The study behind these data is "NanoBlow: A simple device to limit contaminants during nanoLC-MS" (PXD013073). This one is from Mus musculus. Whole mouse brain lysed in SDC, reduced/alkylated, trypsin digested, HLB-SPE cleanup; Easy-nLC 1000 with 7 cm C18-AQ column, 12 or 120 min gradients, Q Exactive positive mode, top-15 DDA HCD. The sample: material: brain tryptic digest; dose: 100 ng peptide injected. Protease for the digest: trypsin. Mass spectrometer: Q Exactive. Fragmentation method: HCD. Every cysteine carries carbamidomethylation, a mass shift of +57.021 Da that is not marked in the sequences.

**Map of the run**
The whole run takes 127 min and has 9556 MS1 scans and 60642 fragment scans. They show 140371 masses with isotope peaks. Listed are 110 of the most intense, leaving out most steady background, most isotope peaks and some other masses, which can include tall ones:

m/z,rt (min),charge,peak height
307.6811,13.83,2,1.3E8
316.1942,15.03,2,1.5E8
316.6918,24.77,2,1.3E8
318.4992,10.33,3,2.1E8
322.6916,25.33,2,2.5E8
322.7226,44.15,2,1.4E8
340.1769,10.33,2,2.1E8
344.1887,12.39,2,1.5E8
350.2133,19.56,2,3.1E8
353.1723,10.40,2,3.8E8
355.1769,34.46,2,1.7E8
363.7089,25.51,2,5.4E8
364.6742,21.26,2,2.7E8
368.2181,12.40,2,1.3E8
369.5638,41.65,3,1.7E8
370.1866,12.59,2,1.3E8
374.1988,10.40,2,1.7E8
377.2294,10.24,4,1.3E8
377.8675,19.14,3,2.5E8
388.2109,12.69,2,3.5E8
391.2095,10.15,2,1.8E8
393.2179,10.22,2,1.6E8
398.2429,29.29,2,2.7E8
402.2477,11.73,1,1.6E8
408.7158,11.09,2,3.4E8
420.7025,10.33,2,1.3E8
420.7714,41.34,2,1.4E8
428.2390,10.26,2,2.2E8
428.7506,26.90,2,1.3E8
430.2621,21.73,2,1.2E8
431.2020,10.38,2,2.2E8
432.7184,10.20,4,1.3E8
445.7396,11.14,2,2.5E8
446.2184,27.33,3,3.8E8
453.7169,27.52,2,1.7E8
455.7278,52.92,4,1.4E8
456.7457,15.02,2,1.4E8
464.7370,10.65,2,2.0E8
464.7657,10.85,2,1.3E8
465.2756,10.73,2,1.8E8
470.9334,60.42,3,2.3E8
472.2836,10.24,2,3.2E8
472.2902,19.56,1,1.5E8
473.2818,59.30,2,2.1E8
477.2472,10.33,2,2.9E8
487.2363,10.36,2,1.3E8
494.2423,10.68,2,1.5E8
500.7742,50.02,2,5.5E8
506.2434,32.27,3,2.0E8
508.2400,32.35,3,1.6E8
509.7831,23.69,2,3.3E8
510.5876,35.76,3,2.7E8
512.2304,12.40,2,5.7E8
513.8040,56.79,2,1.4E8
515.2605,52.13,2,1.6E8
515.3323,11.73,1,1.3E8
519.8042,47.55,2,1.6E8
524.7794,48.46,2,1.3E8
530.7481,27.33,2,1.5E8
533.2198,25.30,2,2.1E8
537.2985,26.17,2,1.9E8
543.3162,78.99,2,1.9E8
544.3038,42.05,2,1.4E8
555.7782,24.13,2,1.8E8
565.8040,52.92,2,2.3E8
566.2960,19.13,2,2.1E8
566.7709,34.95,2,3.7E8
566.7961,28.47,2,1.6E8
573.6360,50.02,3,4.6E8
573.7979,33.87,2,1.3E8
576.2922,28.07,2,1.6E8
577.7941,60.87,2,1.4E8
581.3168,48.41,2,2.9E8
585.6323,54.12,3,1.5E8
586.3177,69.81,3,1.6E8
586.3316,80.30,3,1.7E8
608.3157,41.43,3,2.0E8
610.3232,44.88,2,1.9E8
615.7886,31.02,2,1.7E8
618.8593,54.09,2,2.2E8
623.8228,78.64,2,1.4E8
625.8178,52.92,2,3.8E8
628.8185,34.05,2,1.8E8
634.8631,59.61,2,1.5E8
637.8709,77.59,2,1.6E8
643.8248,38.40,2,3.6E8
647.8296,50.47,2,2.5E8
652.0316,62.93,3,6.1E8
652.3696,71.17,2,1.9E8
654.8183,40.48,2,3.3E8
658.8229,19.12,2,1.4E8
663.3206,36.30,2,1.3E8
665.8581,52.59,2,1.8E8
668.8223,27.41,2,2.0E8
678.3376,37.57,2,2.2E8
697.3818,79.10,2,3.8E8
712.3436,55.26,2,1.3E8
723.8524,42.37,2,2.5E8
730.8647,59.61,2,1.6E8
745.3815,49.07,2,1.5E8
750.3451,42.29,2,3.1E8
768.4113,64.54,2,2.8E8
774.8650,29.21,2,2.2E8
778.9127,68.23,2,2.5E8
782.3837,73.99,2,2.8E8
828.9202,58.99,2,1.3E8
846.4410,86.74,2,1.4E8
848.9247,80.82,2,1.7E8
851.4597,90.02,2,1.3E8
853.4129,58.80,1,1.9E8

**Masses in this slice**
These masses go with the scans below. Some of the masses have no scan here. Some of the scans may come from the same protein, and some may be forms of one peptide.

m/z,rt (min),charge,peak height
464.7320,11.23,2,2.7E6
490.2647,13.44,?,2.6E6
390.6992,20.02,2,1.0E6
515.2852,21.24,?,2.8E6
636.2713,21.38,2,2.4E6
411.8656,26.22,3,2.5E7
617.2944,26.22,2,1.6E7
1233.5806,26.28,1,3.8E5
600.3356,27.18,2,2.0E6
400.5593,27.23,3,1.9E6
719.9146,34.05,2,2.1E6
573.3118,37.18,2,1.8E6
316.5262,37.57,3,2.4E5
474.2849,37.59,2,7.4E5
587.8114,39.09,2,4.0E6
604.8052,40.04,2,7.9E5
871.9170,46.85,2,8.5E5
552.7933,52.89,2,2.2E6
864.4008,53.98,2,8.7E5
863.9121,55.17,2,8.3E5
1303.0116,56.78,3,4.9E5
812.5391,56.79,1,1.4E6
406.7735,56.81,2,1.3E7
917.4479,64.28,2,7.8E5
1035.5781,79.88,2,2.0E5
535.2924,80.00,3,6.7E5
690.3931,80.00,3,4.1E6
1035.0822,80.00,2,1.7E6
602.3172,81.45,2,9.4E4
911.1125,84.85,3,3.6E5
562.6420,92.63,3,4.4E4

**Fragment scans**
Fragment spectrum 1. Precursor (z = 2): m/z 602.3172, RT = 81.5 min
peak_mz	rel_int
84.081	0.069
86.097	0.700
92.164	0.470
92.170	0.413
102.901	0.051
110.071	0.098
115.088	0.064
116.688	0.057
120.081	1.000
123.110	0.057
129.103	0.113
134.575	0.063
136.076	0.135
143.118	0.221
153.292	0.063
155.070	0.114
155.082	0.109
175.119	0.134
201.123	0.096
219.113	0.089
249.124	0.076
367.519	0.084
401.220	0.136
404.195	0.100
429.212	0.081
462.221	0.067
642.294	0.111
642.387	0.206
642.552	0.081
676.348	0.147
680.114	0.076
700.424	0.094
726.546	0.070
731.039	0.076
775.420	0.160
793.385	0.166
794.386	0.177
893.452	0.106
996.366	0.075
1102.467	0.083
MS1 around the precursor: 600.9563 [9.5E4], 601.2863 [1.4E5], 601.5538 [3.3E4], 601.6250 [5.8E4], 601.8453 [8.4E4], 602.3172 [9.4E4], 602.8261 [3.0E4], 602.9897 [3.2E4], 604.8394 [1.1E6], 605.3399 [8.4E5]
Fragment annotation: no assignments
Candidates, best first: none found

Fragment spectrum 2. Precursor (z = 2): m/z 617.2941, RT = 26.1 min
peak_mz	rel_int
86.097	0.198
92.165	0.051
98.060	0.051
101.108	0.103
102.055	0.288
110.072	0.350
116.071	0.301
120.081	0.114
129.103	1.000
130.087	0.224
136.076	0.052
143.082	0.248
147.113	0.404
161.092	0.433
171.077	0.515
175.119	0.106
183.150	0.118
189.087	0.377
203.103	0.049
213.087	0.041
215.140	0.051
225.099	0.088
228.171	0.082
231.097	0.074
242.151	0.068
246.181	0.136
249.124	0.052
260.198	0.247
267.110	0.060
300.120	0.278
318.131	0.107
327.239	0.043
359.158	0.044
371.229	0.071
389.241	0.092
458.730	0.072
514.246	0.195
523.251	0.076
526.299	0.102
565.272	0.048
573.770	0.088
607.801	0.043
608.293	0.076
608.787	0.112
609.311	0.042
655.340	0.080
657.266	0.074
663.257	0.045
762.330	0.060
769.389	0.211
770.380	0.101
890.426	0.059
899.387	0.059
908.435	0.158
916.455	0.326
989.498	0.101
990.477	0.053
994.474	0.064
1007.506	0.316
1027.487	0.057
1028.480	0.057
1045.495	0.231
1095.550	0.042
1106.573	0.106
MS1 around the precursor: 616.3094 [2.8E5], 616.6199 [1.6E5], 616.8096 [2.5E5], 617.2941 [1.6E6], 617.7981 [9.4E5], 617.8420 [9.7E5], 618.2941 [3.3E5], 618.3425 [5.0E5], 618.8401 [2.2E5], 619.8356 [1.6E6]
Fragment annotation:
imm L/I	86.097
imm K	101.108
imm E	102.055
imm H	110.072
imm F	120.081
y1-H2O+	129.103
y1-NH3+	130.087
y1+	147.113
a2+	161.092
b2-H2O+	171.077
b2+	189.087
internal TE-CO	203.103
internal TE-H2O	213.087
internal TE	231.097
y2+	260.198
internal EH	267.110
b3-H2O+	300.120
b3+	318.131
y3-H2O+	371.229
y3+	389.241
y7++	458.730
y8-H2O++	514.246
y8++	523.251
y4+	526.299
y9++	573.770
parent-H2O++	608.293
y5+	655.340
y6+	769.389
y7+	916.455
y8-H2O+	1027.487
y8-NH3+	1028.480
y8+	1045.495
Candidates, best first: {"STEFNEHELK": "very high"}
From: Visinin-like protein 1 (Vsnl1, P62761)

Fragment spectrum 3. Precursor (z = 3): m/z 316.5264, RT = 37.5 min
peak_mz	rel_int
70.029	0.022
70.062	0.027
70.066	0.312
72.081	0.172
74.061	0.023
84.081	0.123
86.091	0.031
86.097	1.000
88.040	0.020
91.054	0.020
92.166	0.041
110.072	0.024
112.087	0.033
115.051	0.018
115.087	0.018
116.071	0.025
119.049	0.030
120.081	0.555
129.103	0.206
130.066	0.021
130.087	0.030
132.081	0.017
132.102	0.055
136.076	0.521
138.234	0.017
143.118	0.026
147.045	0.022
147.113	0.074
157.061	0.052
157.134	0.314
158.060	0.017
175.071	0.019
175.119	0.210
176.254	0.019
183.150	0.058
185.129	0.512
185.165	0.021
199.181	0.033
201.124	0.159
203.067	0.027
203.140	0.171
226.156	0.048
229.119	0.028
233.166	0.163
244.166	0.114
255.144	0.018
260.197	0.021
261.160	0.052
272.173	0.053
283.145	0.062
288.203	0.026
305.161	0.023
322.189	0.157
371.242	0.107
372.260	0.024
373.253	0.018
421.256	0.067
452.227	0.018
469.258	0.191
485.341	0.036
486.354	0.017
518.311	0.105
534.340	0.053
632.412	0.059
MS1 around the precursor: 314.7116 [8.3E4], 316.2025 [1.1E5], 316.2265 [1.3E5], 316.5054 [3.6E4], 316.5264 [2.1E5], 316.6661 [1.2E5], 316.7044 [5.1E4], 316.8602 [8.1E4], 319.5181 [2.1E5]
Fragment annotation:
imm P	70.066
y1++	74.061
imm K-NH3	84.081
imm L/I	86.097
imm D	88.040
imm F	120.081
y1-H2O+	129.103
y1-NH3+	130.087
y1+	147.113
a2+	175.071
b2+	203.067
y2-H2O+	226.156
y2+	244.166
y3+	372.260
y6++	373.253
y4+	485.341
y5+	632.412
Candidates, best first: {"SDLFLKPK": "very high"}
From: Regulator of G-protein signaling 10 (Rgs10, Q9CQE5)

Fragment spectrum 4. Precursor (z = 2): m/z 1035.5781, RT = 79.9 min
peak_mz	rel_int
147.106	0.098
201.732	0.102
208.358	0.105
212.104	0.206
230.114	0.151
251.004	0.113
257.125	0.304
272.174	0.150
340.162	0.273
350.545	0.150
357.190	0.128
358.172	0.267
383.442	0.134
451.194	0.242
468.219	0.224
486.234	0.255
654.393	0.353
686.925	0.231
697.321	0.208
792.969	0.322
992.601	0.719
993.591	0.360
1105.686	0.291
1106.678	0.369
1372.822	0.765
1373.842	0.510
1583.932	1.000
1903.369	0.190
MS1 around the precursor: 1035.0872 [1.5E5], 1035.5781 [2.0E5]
Fragment annotation:
internal PN	212.104
internal QT	230.114
b3+	257.125
y2+	272.174
b4-H2O+	340.162
b4+	358.172
b5-H2O+	468.219
b5+	486.234
y6+	654.393
y13++	686.925
b7+	697.321
y9+	992.601
y10+	1105.686
y13+	1372.822
y15+	1583.932
Candidates, best first: {"AGQTQPNPGILPIQPALTPR selected as M+1": "high"}
From: AP2-associated protein kinase 1 (Aak1, Q3UHJ0)

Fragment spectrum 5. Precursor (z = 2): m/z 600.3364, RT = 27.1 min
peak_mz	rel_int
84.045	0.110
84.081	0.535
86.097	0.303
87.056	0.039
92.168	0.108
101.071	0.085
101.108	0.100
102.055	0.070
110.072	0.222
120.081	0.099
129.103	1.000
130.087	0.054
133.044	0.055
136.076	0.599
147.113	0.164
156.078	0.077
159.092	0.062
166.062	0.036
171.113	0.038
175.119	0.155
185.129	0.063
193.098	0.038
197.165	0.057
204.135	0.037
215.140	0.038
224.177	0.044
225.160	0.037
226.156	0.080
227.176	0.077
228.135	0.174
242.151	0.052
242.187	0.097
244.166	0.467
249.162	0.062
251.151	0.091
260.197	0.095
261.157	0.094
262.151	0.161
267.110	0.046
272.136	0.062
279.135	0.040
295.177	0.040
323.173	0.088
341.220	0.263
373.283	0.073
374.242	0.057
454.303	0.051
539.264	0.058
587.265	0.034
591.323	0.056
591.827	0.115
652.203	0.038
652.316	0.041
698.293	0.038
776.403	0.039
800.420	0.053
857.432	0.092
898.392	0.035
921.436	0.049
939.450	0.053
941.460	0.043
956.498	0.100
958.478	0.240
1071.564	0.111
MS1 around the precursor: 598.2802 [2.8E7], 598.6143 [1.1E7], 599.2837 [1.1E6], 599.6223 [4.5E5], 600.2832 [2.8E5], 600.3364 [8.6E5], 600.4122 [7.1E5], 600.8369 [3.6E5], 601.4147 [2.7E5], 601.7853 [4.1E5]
Fragment annotation:
imm Q-NH3	84.045
imm K-NH3	84.081
imm L/I	86.097
imm N	87.056
imm Q	101.071
a1+	101.108
y1-H2O+	129.103
y1-NH3+	130.087
y1+	147.113
imm W	159.092
b2-H2O+	224.177
b2-NH3+	225.160
y2-H2O+	226.156
b2+	242.187
y2+	244.166
parent-H2O++	591.323
parent-NH3++	591.827
y8+	857.432
y9-NH3+	941.460
b9+	956.498
y9+	958.478
y10+	1071.564
Candidates, best first: {"KLTGGANWQPK": "very high"}
From: Clathrin coat assembly protein AP180 (Snap91, Q61548)

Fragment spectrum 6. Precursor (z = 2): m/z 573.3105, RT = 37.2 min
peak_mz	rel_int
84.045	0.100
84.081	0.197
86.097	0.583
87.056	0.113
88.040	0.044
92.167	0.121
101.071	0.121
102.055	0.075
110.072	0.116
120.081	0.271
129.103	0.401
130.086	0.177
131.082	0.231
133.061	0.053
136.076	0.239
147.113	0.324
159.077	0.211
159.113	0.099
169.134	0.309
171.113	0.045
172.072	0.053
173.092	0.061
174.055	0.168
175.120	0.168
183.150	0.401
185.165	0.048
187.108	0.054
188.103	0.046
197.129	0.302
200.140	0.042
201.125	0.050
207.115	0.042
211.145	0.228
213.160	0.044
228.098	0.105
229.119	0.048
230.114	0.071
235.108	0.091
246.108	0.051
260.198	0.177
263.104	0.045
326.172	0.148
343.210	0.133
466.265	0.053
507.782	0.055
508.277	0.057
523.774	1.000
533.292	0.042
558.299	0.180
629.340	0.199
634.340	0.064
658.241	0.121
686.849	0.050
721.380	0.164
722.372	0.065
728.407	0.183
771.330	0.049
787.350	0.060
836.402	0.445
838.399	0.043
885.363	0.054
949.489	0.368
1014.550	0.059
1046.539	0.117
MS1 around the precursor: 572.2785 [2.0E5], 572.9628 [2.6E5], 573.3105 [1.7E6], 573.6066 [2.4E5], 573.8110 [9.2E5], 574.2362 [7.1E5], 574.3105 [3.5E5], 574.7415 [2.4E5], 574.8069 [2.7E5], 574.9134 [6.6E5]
Fragment annotation:
imm E-H2O	84.045
imm K-NH3	84.081
imm L/I	86.097
imm D	88.040
imm E	102.055
y1-H2O+	129.103
y1-NH3+	130.086
internal TG-CO	131.082
y1+	147.113
internal TG	159.077
a2+	169.134
internal PL-CO	183.150
b2+	197.129
internal LD-CO	201.125
internal PL	211.145
internal STG-H2O	228.098
internal LD	229.119
internal STG	246.108
y2+	260.198
internal PLD	326.172
y10++	523.774
y5+	533.292
y6+	634.340
y7+	721.380
y8+	836.402
y9+	949.489
y10+	1046.539
Candidates, best first: {"VPLDSTGSELK": "very high"}
From: Ubiquitin domain-containing protein UBFD1 (Ubfd1, Q78JW9)

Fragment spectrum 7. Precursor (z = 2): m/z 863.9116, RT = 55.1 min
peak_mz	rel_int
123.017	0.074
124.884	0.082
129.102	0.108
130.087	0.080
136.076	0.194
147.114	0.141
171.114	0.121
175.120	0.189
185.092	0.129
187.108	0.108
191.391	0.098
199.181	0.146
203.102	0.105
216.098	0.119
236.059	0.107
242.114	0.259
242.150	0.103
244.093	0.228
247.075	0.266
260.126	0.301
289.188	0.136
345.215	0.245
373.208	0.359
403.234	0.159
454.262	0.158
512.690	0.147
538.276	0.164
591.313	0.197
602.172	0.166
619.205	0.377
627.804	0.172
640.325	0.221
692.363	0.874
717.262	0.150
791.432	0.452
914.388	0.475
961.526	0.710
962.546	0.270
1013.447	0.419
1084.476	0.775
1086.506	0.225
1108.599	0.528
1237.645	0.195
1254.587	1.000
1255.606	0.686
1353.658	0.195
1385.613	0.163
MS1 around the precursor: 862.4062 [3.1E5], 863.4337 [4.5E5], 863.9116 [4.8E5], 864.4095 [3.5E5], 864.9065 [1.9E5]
Fragment annotation:
y1-H2O+	129.102
y1-NH3+	130.087
y1+	147.114
b2+	247.075
y3+	289.188
y4+	403.234
y6+	591.313
b5-NH3+	602.172
b5+	619.205
y7+	692.363
y8+	791.432
y10+	961.526
y11+	1108.599
y12+	1237.645
Candidates, best first: {"MDENEFVAVTSTNAAK": "very high"}
From: Dihydropyrimidinase-related protein 4 (Dpysl4, O35098)

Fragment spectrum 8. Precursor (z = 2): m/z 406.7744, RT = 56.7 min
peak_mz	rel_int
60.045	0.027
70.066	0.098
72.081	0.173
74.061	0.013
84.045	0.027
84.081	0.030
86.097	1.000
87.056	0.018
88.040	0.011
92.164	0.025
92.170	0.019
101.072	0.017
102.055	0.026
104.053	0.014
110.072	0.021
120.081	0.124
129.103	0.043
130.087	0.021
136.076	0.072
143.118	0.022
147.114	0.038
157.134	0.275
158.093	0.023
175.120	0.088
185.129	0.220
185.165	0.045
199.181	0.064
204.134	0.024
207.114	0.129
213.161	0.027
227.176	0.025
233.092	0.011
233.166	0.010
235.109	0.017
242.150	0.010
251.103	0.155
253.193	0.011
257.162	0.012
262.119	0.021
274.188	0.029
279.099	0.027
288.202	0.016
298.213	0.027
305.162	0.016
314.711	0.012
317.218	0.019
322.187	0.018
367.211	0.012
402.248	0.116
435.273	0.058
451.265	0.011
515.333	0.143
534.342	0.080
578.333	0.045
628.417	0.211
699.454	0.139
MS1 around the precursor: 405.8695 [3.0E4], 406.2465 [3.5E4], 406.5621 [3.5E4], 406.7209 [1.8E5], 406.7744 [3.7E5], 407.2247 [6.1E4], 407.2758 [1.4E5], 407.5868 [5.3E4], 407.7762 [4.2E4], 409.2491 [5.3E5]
Fragment annotation:
imm V	72.081
imm Q-NH3	84.045
imm L/I	86.097
imm Q	101.072
a2+	157.134
y1-NH3+	158.093
y1+	175.120
b2+	185.129
internal LL-CO	199.181
internal LL	227.176
internal LQ	242.150
y2-NH3+	257.162
y2+	274.188
b3+	298.213
y5++	314.711
y3+	402.248
y4+	515.333
y5+	628.417
y6+	699.454
Candidates, best first: {"LALLQVR": "very high"}
From: Hexokinase-1 (Hk1, P17710) (or a close relative)

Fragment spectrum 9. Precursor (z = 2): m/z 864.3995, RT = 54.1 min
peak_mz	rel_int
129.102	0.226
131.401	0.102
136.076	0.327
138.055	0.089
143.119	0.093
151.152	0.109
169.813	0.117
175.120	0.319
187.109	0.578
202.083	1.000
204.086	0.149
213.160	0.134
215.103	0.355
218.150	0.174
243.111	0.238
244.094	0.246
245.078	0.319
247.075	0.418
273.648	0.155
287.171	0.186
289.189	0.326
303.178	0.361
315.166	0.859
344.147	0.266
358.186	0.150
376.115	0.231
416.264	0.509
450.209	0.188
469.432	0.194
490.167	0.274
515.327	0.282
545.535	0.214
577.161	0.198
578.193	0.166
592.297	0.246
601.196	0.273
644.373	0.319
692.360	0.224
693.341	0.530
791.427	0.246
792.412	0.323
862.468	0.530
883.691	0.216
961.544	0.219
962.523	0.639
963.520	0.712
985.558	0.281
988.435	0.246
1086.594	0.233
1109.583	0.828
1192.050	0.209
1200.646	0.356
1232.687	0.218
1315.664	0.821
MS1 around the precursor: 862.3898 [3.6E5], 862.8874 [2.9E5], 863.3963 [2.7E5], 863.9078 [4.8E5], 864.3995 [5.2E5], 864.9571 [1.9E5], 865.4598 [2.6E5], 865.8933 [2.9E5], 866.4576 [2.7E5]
Against scan 7, the neutral mass is about 0.98 Da heavier. The peaks in common include that scan's b2+ and y3+. Moved by the same mass: scan 7's y6+ to 592.297, y7+ to 693.341, y8+ to 792.412, y10+ to 962.523, y11+ to 1109.583.
Fragment annotation:
y1-H2O+	129.102
y2+	218.150
b2+	247.075
y3+	289.189
b3+	376.115
b4+	490.167
y6+	592.297
b5-H2O+	601.196
y7+	693.341
y8+	792.412
y10+	962.523
y10+ iso1	963.520
y11+	1109.583
Candidates, best first: {"MDENEFVAVTSTN(deam)AAK": "high"}
From: Dihydropyrimidinase-related protein 4 (Dpysl4, O35098)

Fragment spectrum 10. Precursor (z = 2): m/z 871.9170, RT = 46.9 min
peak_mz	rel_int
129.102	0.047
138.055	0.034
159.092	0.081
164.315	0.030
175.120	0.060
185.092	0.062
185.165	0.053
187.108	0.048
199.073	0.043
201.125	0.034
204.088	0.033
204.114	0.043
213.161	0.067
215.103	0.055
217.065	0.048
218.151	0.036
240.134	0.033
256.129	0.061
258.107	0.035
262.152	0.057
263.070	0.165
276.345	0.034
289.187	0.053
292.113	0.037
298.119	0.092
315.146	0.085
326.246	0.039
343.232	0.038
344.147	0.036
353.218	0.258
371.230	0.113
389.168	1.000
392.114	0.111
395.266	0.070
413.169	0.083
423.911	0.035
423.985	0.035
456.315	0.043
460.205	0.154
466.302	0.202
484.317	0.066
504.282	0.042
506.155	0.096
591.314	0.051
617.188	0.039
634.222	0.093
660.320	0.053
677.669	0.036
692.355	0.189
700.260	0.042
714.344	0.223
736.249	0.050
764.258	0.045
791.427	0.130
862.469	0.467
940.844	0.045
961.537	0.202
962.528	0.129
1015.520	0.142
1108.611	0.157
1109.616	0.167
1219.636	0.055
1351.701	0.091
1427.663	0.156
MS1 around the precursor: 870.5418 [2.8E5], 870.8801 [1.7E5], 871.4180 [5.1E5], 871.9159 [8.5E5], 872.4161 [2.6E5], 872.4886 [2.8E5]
Fragment annotation:
y1-H2O+	129.102
b2-CH4SO+	199.073
y2-NH3+	201.125
y2+	218.151
b2+	263.070
y3+	289.187
internal VAVT	371.230
b3+	392.114
y5+	504.282
b4+	506.155
y6+	591.314
b5-H2O+	617.188
y7+	692.355
b6-H2O+	764.258
y8+	791.427
y9+	862.469
y10+	961.537
y11+	1108.611
y11+ iso1	1109.616
y12-H2O+	1219.636
y13+	1351.701
Candidates, best first: {"M(ox)DENEFVAVTSTNAAK": "very low"}
From: Dihydropyrimidinase-related protein 4 (Dpysl4, O35098), if the peptide is right

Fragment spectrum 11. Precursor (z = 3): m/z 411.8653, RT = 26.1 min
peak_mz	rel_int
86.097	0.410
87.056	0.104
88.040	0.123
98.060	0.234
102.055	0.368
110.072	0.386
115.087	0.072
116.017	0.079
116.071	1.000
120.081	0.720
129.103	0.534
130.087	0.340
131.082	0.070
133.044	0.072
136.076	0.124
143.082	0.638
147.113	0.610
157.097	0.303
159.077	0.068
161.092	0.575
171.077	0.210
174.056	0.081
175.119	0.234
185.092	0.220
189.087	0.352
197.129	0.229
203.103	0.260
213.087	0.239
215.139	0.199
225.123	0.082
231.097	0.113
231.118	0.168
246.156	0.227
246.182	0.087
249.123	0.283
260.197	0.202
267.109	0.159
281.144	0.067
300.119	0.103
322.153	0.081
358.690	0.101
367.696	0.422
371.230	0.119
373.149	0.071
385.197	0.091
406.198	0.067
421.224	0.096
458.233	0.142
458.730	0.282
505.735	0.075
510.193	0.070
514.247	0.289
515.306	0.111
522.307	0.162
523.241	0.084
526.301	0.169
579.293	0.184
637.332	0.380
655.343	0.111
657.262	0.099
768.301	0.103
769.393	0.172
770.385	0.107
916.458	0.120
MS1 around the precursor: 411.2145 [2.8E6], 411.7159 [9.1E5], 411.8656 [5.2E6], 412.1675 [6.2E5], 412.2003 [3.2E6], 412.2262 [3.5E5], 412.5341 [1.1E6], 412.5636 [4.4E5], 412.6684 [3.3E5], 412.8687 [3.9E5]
The same neutral mass as scan 2, in a different charge state and at about the same time. Recurring here: scan 2's b2+, y1+, y2+, y4+, y5+, y6+, y7+ and y7++.
Fragment annotation:
imm L/I	86.097
imm N	87.056
imm E	102.055
imm H	110.072
imm F	120.081
y1-H2O+	129.103
y1-NH3+	130.087
y1+	147.113
a2+	161.092
b2-H2O+	171.077
b2+	189.087
internal TE-CO	203.103
internal TE-H2O	213.087
internal TE	231.097
y2+	260.197
internal EH	267.109
b3-H2O+	300.119
y3-H2O+	371.230
y6++	385.197
y7++	458.730
internal NEHE	510.193
y8-H2O++	514.247
y4+	526.301
y5-H2O+	637.332
y5+	655.343
y6+	769.393
y7+	916.458
Candidates, best first: {"STEFNEHELK": "very high"}
From: Visinin-like protein 1 (Vsnl1, P62761)

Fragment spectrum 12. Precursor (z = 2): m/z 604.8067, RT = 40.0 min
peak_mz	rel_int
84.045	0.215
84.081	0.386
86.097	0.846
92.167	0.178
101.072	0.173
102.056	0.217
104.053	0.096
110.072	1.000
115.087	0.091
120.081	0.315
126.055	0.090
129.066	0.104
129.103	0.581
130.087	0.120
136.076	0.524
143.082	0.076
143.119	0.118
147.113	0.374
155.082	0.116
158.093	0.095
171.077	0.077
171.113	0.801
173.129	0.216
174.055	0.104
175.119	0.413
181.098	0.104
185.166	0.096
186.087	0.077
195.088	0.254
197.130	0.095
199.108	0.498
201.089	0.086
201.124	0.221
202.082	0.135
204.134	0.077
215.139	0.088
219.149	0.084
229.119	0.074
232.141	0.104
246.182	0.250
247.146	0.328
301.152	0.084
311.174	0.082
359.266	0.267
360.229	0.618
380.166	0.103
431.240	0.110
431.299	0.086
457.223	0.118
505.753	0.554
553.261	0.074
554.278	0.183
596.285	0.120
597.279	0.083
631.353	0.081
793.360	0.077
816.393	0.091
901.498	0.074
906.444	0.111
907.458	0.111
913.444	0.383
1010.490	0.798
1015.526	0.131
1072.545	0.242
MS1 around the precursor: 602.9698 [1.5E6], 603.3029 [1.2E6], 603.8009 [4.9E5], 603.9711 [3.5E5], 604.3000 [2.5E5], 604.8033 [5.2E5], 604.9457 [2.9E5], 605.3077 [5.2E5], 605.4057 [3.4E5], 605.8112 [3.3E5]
Fragment annotation:
imm E-H2O	84.045
imm E	102.056
imm Y	136.076
y1-NH3+	158.093
a2+	171.113
y1+	175.119
b2-H2O+	181.098
b2+	199.108
y7++	457.223
y8++	505.753
y9++	554.278
parent-NH3++	596.285
y6+	816.393
y7+	913.444
y8+	1010.490
Candidates, best first: {"TPPPYSVYER": "very high"}
From: Dedicator of cytokinesis protein 4 (Dock4, P59764)

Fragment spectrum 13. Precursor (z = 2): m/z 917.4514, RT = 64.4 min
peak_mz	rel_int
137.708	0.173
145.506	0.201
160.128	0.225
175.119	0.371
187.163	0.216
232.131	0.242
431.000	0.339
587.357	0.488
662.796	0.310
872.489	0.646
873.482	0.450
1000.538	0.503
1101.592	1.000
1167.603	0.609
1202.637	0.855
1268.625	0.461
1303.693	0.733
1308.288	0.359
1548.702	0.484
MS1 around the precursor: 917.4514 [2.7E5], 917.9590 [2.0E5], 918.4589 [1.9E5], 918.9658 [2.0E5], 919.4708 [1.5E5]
Fragment annotation:
y1+	175.119
y5+	587.357
y8+	872.489
y9+	1000.538
y10+	1101.592
y11+	1202.637
y12+	1303.693
Candidates, best first: {"AGTDGETTTQGLDGLLER": "high"}
From: Fructose-bisphosphate aldolase C (Aldoc, P05063)

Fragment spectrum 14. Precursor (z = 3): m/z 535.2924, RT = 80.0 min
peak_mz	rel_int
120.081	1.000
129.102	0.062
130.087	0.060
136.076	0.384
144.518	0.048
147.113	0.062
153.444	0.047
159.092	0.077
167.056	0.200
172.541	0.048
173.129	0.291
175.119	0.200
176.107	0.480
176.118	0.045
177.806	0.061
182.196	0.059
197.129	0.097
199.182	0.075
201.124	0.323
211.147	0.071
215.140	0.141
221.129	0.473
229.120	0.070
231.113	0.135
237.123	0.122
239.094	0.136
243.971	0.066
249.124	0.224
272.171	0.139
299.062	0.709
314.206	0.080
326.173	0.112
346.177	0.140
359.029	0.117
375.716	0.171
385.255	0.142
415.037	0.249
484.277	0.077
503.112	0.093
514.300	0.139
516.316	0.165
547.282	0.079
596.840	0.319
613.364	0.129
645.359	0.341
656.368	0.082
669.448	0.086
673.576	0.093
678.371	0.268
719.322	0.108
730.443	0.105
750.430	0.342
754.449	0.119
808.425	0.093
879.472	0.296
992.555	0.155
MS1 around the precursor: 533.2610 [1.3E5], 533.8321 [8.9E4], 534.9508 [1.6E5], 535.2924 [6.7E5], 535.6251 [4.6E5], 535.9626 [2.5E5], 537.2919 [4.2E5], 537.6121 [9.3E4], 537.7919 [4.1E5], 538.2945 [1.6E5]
Fragment annotation:
imm F	120.081
imm Y	136.076
internal SL-CO	173.129
y1+	175.119
internal SL	201.124
internal LP	211.147
a2+	221.129
internal VE	229.120
b2-H2O+	231.113
b2+	249.124
y2+	272.171
internal SLL	314.206
y6++	375.716
y3+	385.255
y4+	514.300
y10++	596.840
y5+	613.364
y11++	678.371
y6+	750.430
y7+	879.472
y8+	992.555
Candidates, best first: {"FTYSLLEHVELPR": "very high"}
From: Dematin (Dmtn, Q9WV69)

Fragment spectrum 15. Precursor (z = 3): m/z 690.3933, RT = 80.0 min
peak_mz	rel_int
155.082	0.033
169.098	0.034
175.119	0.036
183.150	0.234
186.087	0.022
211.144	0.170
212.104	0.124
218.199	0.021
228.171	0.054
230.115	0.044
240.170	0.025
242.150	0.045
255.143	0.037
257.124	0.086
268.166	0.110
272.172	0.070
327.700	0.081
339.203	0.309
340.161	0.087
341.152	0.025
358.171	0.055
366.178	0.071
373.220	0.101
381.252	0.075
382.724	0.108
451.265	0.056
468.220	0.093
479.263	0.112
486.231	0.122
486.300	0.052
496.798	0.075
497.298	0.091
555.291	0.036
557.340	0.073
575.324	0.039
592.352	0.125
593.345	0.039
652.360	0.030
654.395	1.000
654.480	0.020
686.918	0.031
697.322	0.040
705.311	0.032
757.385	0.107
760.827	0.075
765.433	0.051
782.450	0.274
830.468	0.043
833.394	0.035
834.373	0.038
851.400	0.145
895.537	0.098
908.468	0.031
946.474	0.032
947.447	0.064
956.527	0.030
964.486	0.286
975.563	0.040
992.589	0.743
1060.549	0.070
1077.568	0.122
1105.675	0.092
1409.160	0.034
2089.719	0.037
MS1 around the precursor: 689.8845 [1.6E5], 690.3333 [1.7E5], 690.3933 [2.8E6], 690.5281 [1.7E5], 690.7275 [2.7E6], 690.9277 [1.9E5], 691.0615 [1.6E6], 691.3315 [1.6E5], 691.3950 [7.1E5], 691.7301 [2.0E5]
Fragment annotation:
internal PG	155.082
internal PA	169.098
y1+	175.119
internal LP-CO	183.150
internal GQ	186.087
internal LP	211.144
internal PN	212.104
internal QT	230.115
internal IQ	242.150
y2-NH3+	255.143
b3+	257.124
internal PGI	268.166
y2+	272.172
y6++	327.700
internal PIQ	339.203
b4-H2O+	340.161
b4+	358.171
internal PNPG	366.178
y3+	373.220
internal PGIL	381.252
y7-H2O++	382.724
b5-H2O+	468.220
internal PNPGI	479.263
b5+	486.231
y4+	486.300
y9++	496.798
y9++ iso1	497.298
y5+	557.340
y6+	654.395
y13++	686.918
b7+	697.322
y7+	782.450
b9-H2O+	833.394
b9-NH3+	834.373
b9+	851.400
y8+	895.537
b10-H2O+	946.474
b10+	964.486
y9-NH3+	975.563
y9+	992.589
b11-NH3+	1060.549
b11+	1077.568
y10+	1105.675
Candidates, best first: {"AGQTQPNPGILPIQPALTPR": "very high"}
From: AP2-associated protein kinase 1 (Aak1, Q3UHJ0)

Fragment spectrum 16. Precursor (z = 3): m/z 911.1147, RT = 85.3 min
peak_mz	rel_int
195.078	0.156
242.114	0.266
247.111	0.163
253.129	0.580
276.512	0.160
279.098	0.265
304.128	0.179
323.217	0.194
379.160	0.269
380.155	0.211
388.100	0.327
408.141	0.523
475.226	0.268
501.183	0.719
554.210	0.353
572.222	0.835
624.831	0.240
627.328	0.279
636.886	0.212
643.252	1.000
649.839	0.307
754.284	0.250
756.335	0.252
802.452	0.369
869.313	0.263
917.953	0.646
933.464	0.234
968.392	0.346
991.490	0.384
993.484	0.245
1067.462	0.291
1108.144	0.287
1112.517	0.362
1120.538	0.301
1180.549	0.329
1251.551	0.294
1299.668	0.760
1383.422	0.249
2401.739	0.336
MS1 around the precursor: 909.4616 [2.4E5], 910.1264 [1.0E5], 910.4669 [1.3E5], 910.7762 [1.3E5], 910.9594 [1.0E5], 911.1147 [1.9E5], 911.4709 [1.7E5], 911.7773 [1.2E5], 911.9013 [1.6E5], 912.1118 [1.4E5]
Fragment annotation:
b3-H2O+	304.128
b4+	379.160
y6+	627.328
y17++	917.953
y18++	991.490
b9+	993.484
Candidates, best first: {"SSFGIQEFPACIQASPVHFPNGSPR selected as M+1": "low", "SSFGIQ(deam)EFPACIQASPVHFPNGSPR": "very low"}
The 1 Da shift has two readings: isotope or deamidation.
From: Dedicator of cytokinesis protein 4 (Dock4, P59764), if the peptide is right

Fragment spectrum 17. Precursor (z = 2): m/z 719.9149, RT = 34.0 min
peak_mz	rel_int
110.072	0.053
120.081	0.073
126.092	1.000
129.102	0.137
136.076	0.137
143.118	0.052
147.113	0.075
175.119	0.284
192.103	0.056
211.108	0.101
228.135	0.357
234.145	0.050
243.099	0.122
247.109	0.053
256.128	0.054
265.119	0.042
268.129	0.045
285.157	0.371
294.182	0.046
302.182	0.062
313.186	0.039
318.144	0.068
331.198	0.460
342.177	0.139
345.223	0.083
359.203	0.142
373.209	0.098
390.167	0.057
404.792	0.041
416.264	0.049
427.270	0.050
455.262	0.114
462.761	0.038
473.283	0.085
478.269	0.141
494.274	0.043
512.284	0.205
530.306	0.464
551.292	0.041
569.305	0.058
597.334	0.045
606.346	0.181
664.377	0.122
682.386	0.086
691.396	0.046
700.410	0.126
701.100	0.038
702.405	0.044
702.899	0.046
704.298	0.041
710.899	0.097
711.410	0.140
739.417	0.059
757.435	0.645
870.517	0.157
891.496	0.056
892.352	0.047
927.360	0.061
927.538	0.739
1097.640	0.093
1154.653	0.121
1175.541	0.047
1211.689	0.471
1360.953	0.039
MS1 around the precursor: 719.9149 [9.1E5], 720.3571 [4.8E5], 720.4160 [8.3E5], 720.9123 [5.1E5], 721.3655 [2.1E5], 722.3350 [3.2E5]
Fragment annotation:
a2+	143.118
y1+	175.119
b3+	228.135
b4+	285.157
y3+	416.264
a6+	427.270
b6+	455.262
y4+	473.283
b7-H2O+	494.274
b7+	512.284
y12++	606.346
y8+	927.538
y12+	1211.689
Candidates, best first: {"LGGGLGGKKES(-h2o)GQLR": "low", "LGGGLGGKKE(-h2o)SGQLR": "very low"}
Same sequence; the site is what is uncertain.
From: U11/U12 small nuclear ribonucleoprotein 35 kDa protein (Snrnp35, Q9D384)

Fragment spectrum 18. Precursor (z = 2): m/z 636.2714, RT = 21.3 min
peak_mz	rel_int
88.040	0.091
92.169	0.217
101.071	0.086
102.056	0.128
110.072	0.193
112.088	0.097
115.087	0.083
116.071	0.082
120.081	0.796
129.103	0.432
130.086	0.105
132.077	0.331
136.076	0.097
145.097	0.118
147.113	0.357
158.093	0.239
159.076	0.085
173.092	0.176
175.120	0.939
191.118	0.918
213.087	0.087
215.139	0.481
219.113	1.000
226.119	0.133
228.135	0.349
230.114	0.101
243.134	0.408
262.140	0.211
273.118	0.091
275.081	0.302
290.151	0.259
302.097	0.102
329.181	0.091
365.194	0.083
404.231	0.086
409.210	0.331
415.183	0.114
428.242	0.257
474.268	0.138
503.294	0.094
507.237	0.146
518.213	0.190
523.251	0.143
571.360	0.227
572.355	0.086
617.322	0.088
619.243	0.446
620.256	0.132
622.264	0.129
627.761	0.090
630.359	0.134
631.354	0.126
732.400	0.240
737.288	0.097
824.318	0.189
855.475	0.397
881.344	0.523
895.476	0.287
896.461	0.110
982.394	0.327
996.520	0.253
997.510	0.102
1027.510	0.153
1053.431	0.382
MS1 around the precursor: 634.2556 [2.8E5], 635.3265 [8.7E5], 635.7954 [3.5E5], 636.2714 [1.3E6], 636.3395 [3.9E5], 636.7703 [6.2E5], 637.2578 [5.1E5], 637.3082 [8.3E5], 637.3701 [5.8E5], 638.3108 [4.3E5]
Fragment annotation:
imm D	88.040
imm R-NH3	112.088
imm F	120.081
internal AT-CO	145.097
y1-NH3+	158.093
internal TG	159.076
internal AT	173.092
y1+	175.120
a2+	191.118
b2+	219.113
internal ATG	230.114
b3+	290.151
internal DDA	302.097
y4+	507.237
y10-H2O++	518.213
y5+	622.264
parent-NH3++	627.761
y6+	737.288
y7+	824.318
y8+	881.344
y9+	982.394
y10+	1053.431
Candidates, best first: {"AFATGSDDATCR": "very high"}
From: Guanine nucleotide-binding protein G(I)/G(S)/G(T) subunit beta-1 (Gnb1, P62874) (or a close relative)

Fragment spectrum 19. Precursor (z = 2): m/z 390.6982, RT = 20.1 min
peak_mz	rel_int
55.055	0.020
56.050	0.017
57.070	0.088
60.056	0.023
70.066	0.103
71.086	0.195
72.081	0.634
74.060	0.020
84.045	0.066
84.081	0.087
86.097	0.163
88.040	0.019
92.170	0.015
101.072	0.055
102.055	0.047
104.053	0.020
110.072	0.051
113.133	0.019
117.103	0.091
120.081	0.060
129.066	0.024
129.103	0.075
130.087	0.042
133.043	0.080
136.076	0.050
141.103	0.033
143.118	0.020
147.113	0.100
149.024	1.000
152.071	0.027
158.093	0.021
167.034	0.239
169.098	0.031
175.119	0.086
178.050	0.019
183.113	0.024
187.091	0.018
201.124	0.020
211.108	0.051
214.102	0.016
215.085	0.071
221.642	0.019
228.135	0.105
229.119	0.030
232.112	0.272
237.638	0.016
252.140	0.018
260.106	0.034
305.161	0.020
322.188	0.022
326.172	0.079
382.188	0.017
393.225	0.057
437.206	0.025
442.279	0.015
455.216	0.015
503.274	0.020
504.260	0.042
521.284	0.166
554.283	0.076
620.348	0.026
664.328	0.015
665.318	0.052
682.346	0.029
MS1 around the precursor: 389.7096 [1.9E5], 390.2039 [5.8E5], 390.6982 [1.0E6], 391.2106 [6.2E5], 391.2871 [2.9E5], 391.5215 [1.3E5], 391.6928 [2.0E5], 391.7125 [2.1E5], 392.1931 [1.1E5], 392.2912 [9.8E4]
Fragment annotation:
imm Q-NH3	84.045
imm Q	101.072
imm M	104.053
imm F	120.081
y1-NH3+	158.093
y1+	175.119
a3+	232.112
b3+	260.106
y2-NH3+	305.161
y2+	322.188
y3+	393.225
y4-H2O+	503.274
y4-NH3+	504.260
y4+	521.284
Candidates, best first: {"MAGQAFR": "high"}
From: 10 kDa heat shock protein, mitochondrial (Hspe1, Q64433)

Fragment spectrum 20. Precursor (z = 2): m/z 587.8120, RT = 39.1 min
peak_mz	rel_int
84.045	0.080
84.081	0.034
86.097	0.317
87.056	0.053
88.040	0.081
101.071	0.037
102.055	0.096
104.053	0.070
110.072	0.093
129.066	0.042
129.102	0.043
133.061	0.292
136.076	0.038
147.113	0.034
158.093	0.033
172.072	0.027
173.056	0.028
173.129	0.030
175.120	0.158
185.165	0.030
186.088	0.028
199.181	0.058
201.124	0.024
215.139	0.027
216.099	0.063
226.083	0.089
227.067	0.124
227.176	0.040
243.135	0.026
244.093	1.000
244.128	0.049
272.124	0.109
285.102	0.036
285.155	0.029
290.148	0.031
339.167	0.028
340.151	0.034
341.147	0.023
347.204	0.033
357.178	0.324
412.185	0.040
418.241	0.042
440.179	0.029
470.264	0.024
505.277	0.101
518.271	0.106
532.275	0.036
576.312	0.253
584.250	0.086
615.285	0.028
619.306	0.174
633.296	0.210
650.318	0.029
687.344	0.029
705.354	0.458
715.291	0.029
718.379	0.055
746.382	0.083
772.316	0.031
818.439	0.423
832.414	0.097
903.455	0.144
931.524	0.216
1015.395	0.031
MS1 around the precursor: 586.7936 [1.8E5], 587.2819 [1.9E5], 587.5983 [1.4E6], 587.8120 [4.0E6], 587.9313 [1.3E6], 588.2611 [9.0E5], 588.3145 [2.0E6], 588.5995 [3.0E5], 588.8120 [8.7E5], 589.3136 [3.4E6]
Fragment annotation:
imm E-H2O	84.045
imm L/I	86.097
a1+	88.040
imm Q	101.071
imm E	102.055
y1-NH3+	158.093
y1+	175.120
internal LL-CO	199.181
internal LE-CO	215.139
a2+	216.099
b2-H2O+	226.083
b2-NH3+	227.067
internal LL	227.176
internal LE	243.135
b2+	244.093
internal AAT	244.128
b3-H2O+	339.167
b3-NH3+	340.151
y3+	347.204
b3+	357.178
y4+	418.241
b4+	470.264
y5+	505.277
y6+	576.312
y7-H2O+	687.344
y7+	705.354
y8+	818.439
y9+	931.524
Candidates, best first: {"DQLLEASAATR": "very high"}
From: Inositol 1,4,5-trisphosphate-gated calcium channel ITPR1 (Itpr1, P11881)
Probable second peptide in the scan: DGVANVSIEDR, 2+, precursor 587.79. Ions: b2+ 173.056, b3+ 272.124, y2+ 290.148, y4+ 532.275, y5+ 619.306, y6+ 718.379, y7+ 832.414, y8+ 903.455

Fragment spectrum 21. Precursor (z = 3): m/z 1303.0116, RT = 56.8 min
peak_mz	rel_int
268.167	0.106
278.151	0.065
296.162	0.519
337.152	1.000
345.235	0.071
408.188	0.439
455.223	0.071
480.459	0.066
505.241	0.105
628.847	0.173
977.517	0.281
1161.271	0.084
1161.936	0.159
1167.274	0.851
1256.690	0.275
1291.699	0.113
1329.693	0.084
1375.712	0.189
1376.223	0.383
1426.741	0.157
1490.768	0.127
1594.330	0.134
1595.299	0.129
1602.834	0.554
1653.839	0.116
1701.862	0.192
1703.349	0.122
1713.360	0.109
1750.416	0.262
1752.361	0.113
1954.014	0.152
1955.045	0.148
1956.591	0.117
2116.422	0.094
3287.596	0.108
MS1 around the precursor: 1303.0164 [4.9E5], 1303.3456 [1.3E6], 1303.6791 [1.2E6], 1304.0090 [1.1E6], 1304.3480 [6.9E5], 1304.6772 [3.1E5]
Fragment annotation:
internal GLP	268.167
internal PPT-H2O	278.151
internal PPT	296.162
b3+	337.152
b4+	408.188
internal TPQQ	455.223
b5+	505.241
y10++	628.847
y17++	977.517
y10+	1256.690
y25++	1375.712
y25++ iso1	1376.223
y29-NH3++	1594.330
y29++	1602.834
y31++	1701.862
y32++	1750.416
y17+	1954.014
Candidates, best first: {"(pyro)-QPQAPPTPQQTPATQTQGLPTQAQATPQHQQQHLLK": "low"}
From: AP2-associated protein kinase 1 (Aak1, Q3UHJ0), if the peptide is right

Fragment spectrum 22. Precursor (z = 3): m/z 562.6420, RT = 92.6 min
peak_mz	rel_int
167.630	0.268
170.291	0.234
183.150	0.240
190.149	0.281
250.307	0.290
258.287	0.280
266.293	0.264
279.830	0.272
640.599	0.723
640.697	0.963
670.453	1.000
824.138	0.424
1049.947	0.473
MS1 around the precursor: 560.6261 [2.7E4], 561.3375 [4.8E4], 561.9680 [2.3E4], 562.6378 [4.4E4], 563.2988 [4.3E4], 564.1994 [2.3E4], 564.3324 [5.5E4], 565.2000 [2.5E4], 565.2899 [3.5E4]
Fragment annotation:
y6+	670.453
Candidates, best first: {"VAEDEFDPIPVLITK": "low"}
From: AP2-associated protein kinase 1 (Aak1, Q3UHJ0), if the peptide is right

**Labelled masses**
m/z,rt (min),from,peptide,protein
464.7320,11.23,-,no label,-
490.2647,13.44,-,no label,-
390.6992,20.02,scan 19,MAGQAFR,Hspe1
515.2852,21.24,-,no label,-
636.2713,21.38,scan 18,AFATGSDDATCR,Gnb1 (or a close relative)
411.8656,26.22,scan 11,STEFNEHELK,Vsnl1
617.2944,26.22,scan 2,STEFNEHELK,Vsnl1
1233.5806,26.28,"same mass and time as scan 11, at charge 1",STEFNEHELK,Vsnl1
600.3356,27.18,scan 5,KLTGGANWQPK,Snap91
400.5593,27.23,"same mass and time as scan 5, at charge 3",KLTGGANWQPK,Snap91
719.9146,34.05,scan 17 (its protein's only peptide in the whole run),LGGGLGGKKES(-h2o)GQLR (site uncertain),Snrnp35 (rests on one peptide)
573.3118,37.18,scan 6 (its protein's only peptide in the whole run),VPLDSTGSELK,Ubfd1 (rests on one peptide)
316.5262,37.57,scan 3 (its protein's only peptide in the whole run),SDLFLKPK,Rgs10 (rests on one peptide)
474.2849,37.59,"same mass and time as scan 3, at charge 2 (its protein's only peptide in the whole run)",SDLFLKPK,Rgs10 (rests on one peptide)
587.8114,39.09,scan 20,DQLLEASAATR,Itpr1
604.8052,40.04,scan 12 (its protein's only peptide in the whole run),TPPPYSVYER,Dock4 (rests on one peptide)
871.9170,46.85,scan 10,M(ox)DENEFVAVTSTNAAK (only a guess),"Dpysl4, if the peptide is right"
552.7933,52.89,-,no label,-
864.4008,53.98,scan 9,MDENEFVAVTSTN(deam)AAK,Dpysl4
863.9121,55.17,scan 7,MDENEFVAVTSTNAAK,Dpysl4
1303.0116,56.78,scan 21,(pyro)-QPQAPPTPQQTPATQTQGLPTQAQATPQHQQQHLLK (uncertain),"Aak1, if the peptide is right"
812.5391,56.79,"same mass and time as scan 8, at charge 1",LALLQVR,Hk1 (or a close relative)
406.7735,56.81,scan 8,LALLQVR,Hk1 (or a close relative)
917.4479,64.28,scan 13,AGTDGETTTQGLDGLLER,Aldoc
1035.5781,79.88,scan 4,AGQTQPNPGILPIQPALTPR selected as M+1,Aak1
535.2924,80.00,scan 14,FTYSLLEHVELPR,Dmtn
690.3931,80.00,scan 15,AGQTQPNPGILPIQPALTPR,Aak1
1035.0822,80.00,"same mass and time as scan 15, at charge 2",AGQTQPNPGILPIQPALTPR,Aak1
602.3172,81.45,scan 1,no label,-
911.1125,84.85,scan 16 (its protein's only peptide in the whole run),SSFGIQEFPACIQASPVHFPNGSPR selected as M+1 (only a guess),"Dock4, if the peptide is right (rests on one peptide)"
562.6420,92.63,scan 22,VAEDEFDPIPVLITK (uncertain),"Aak1, if the peptide is right"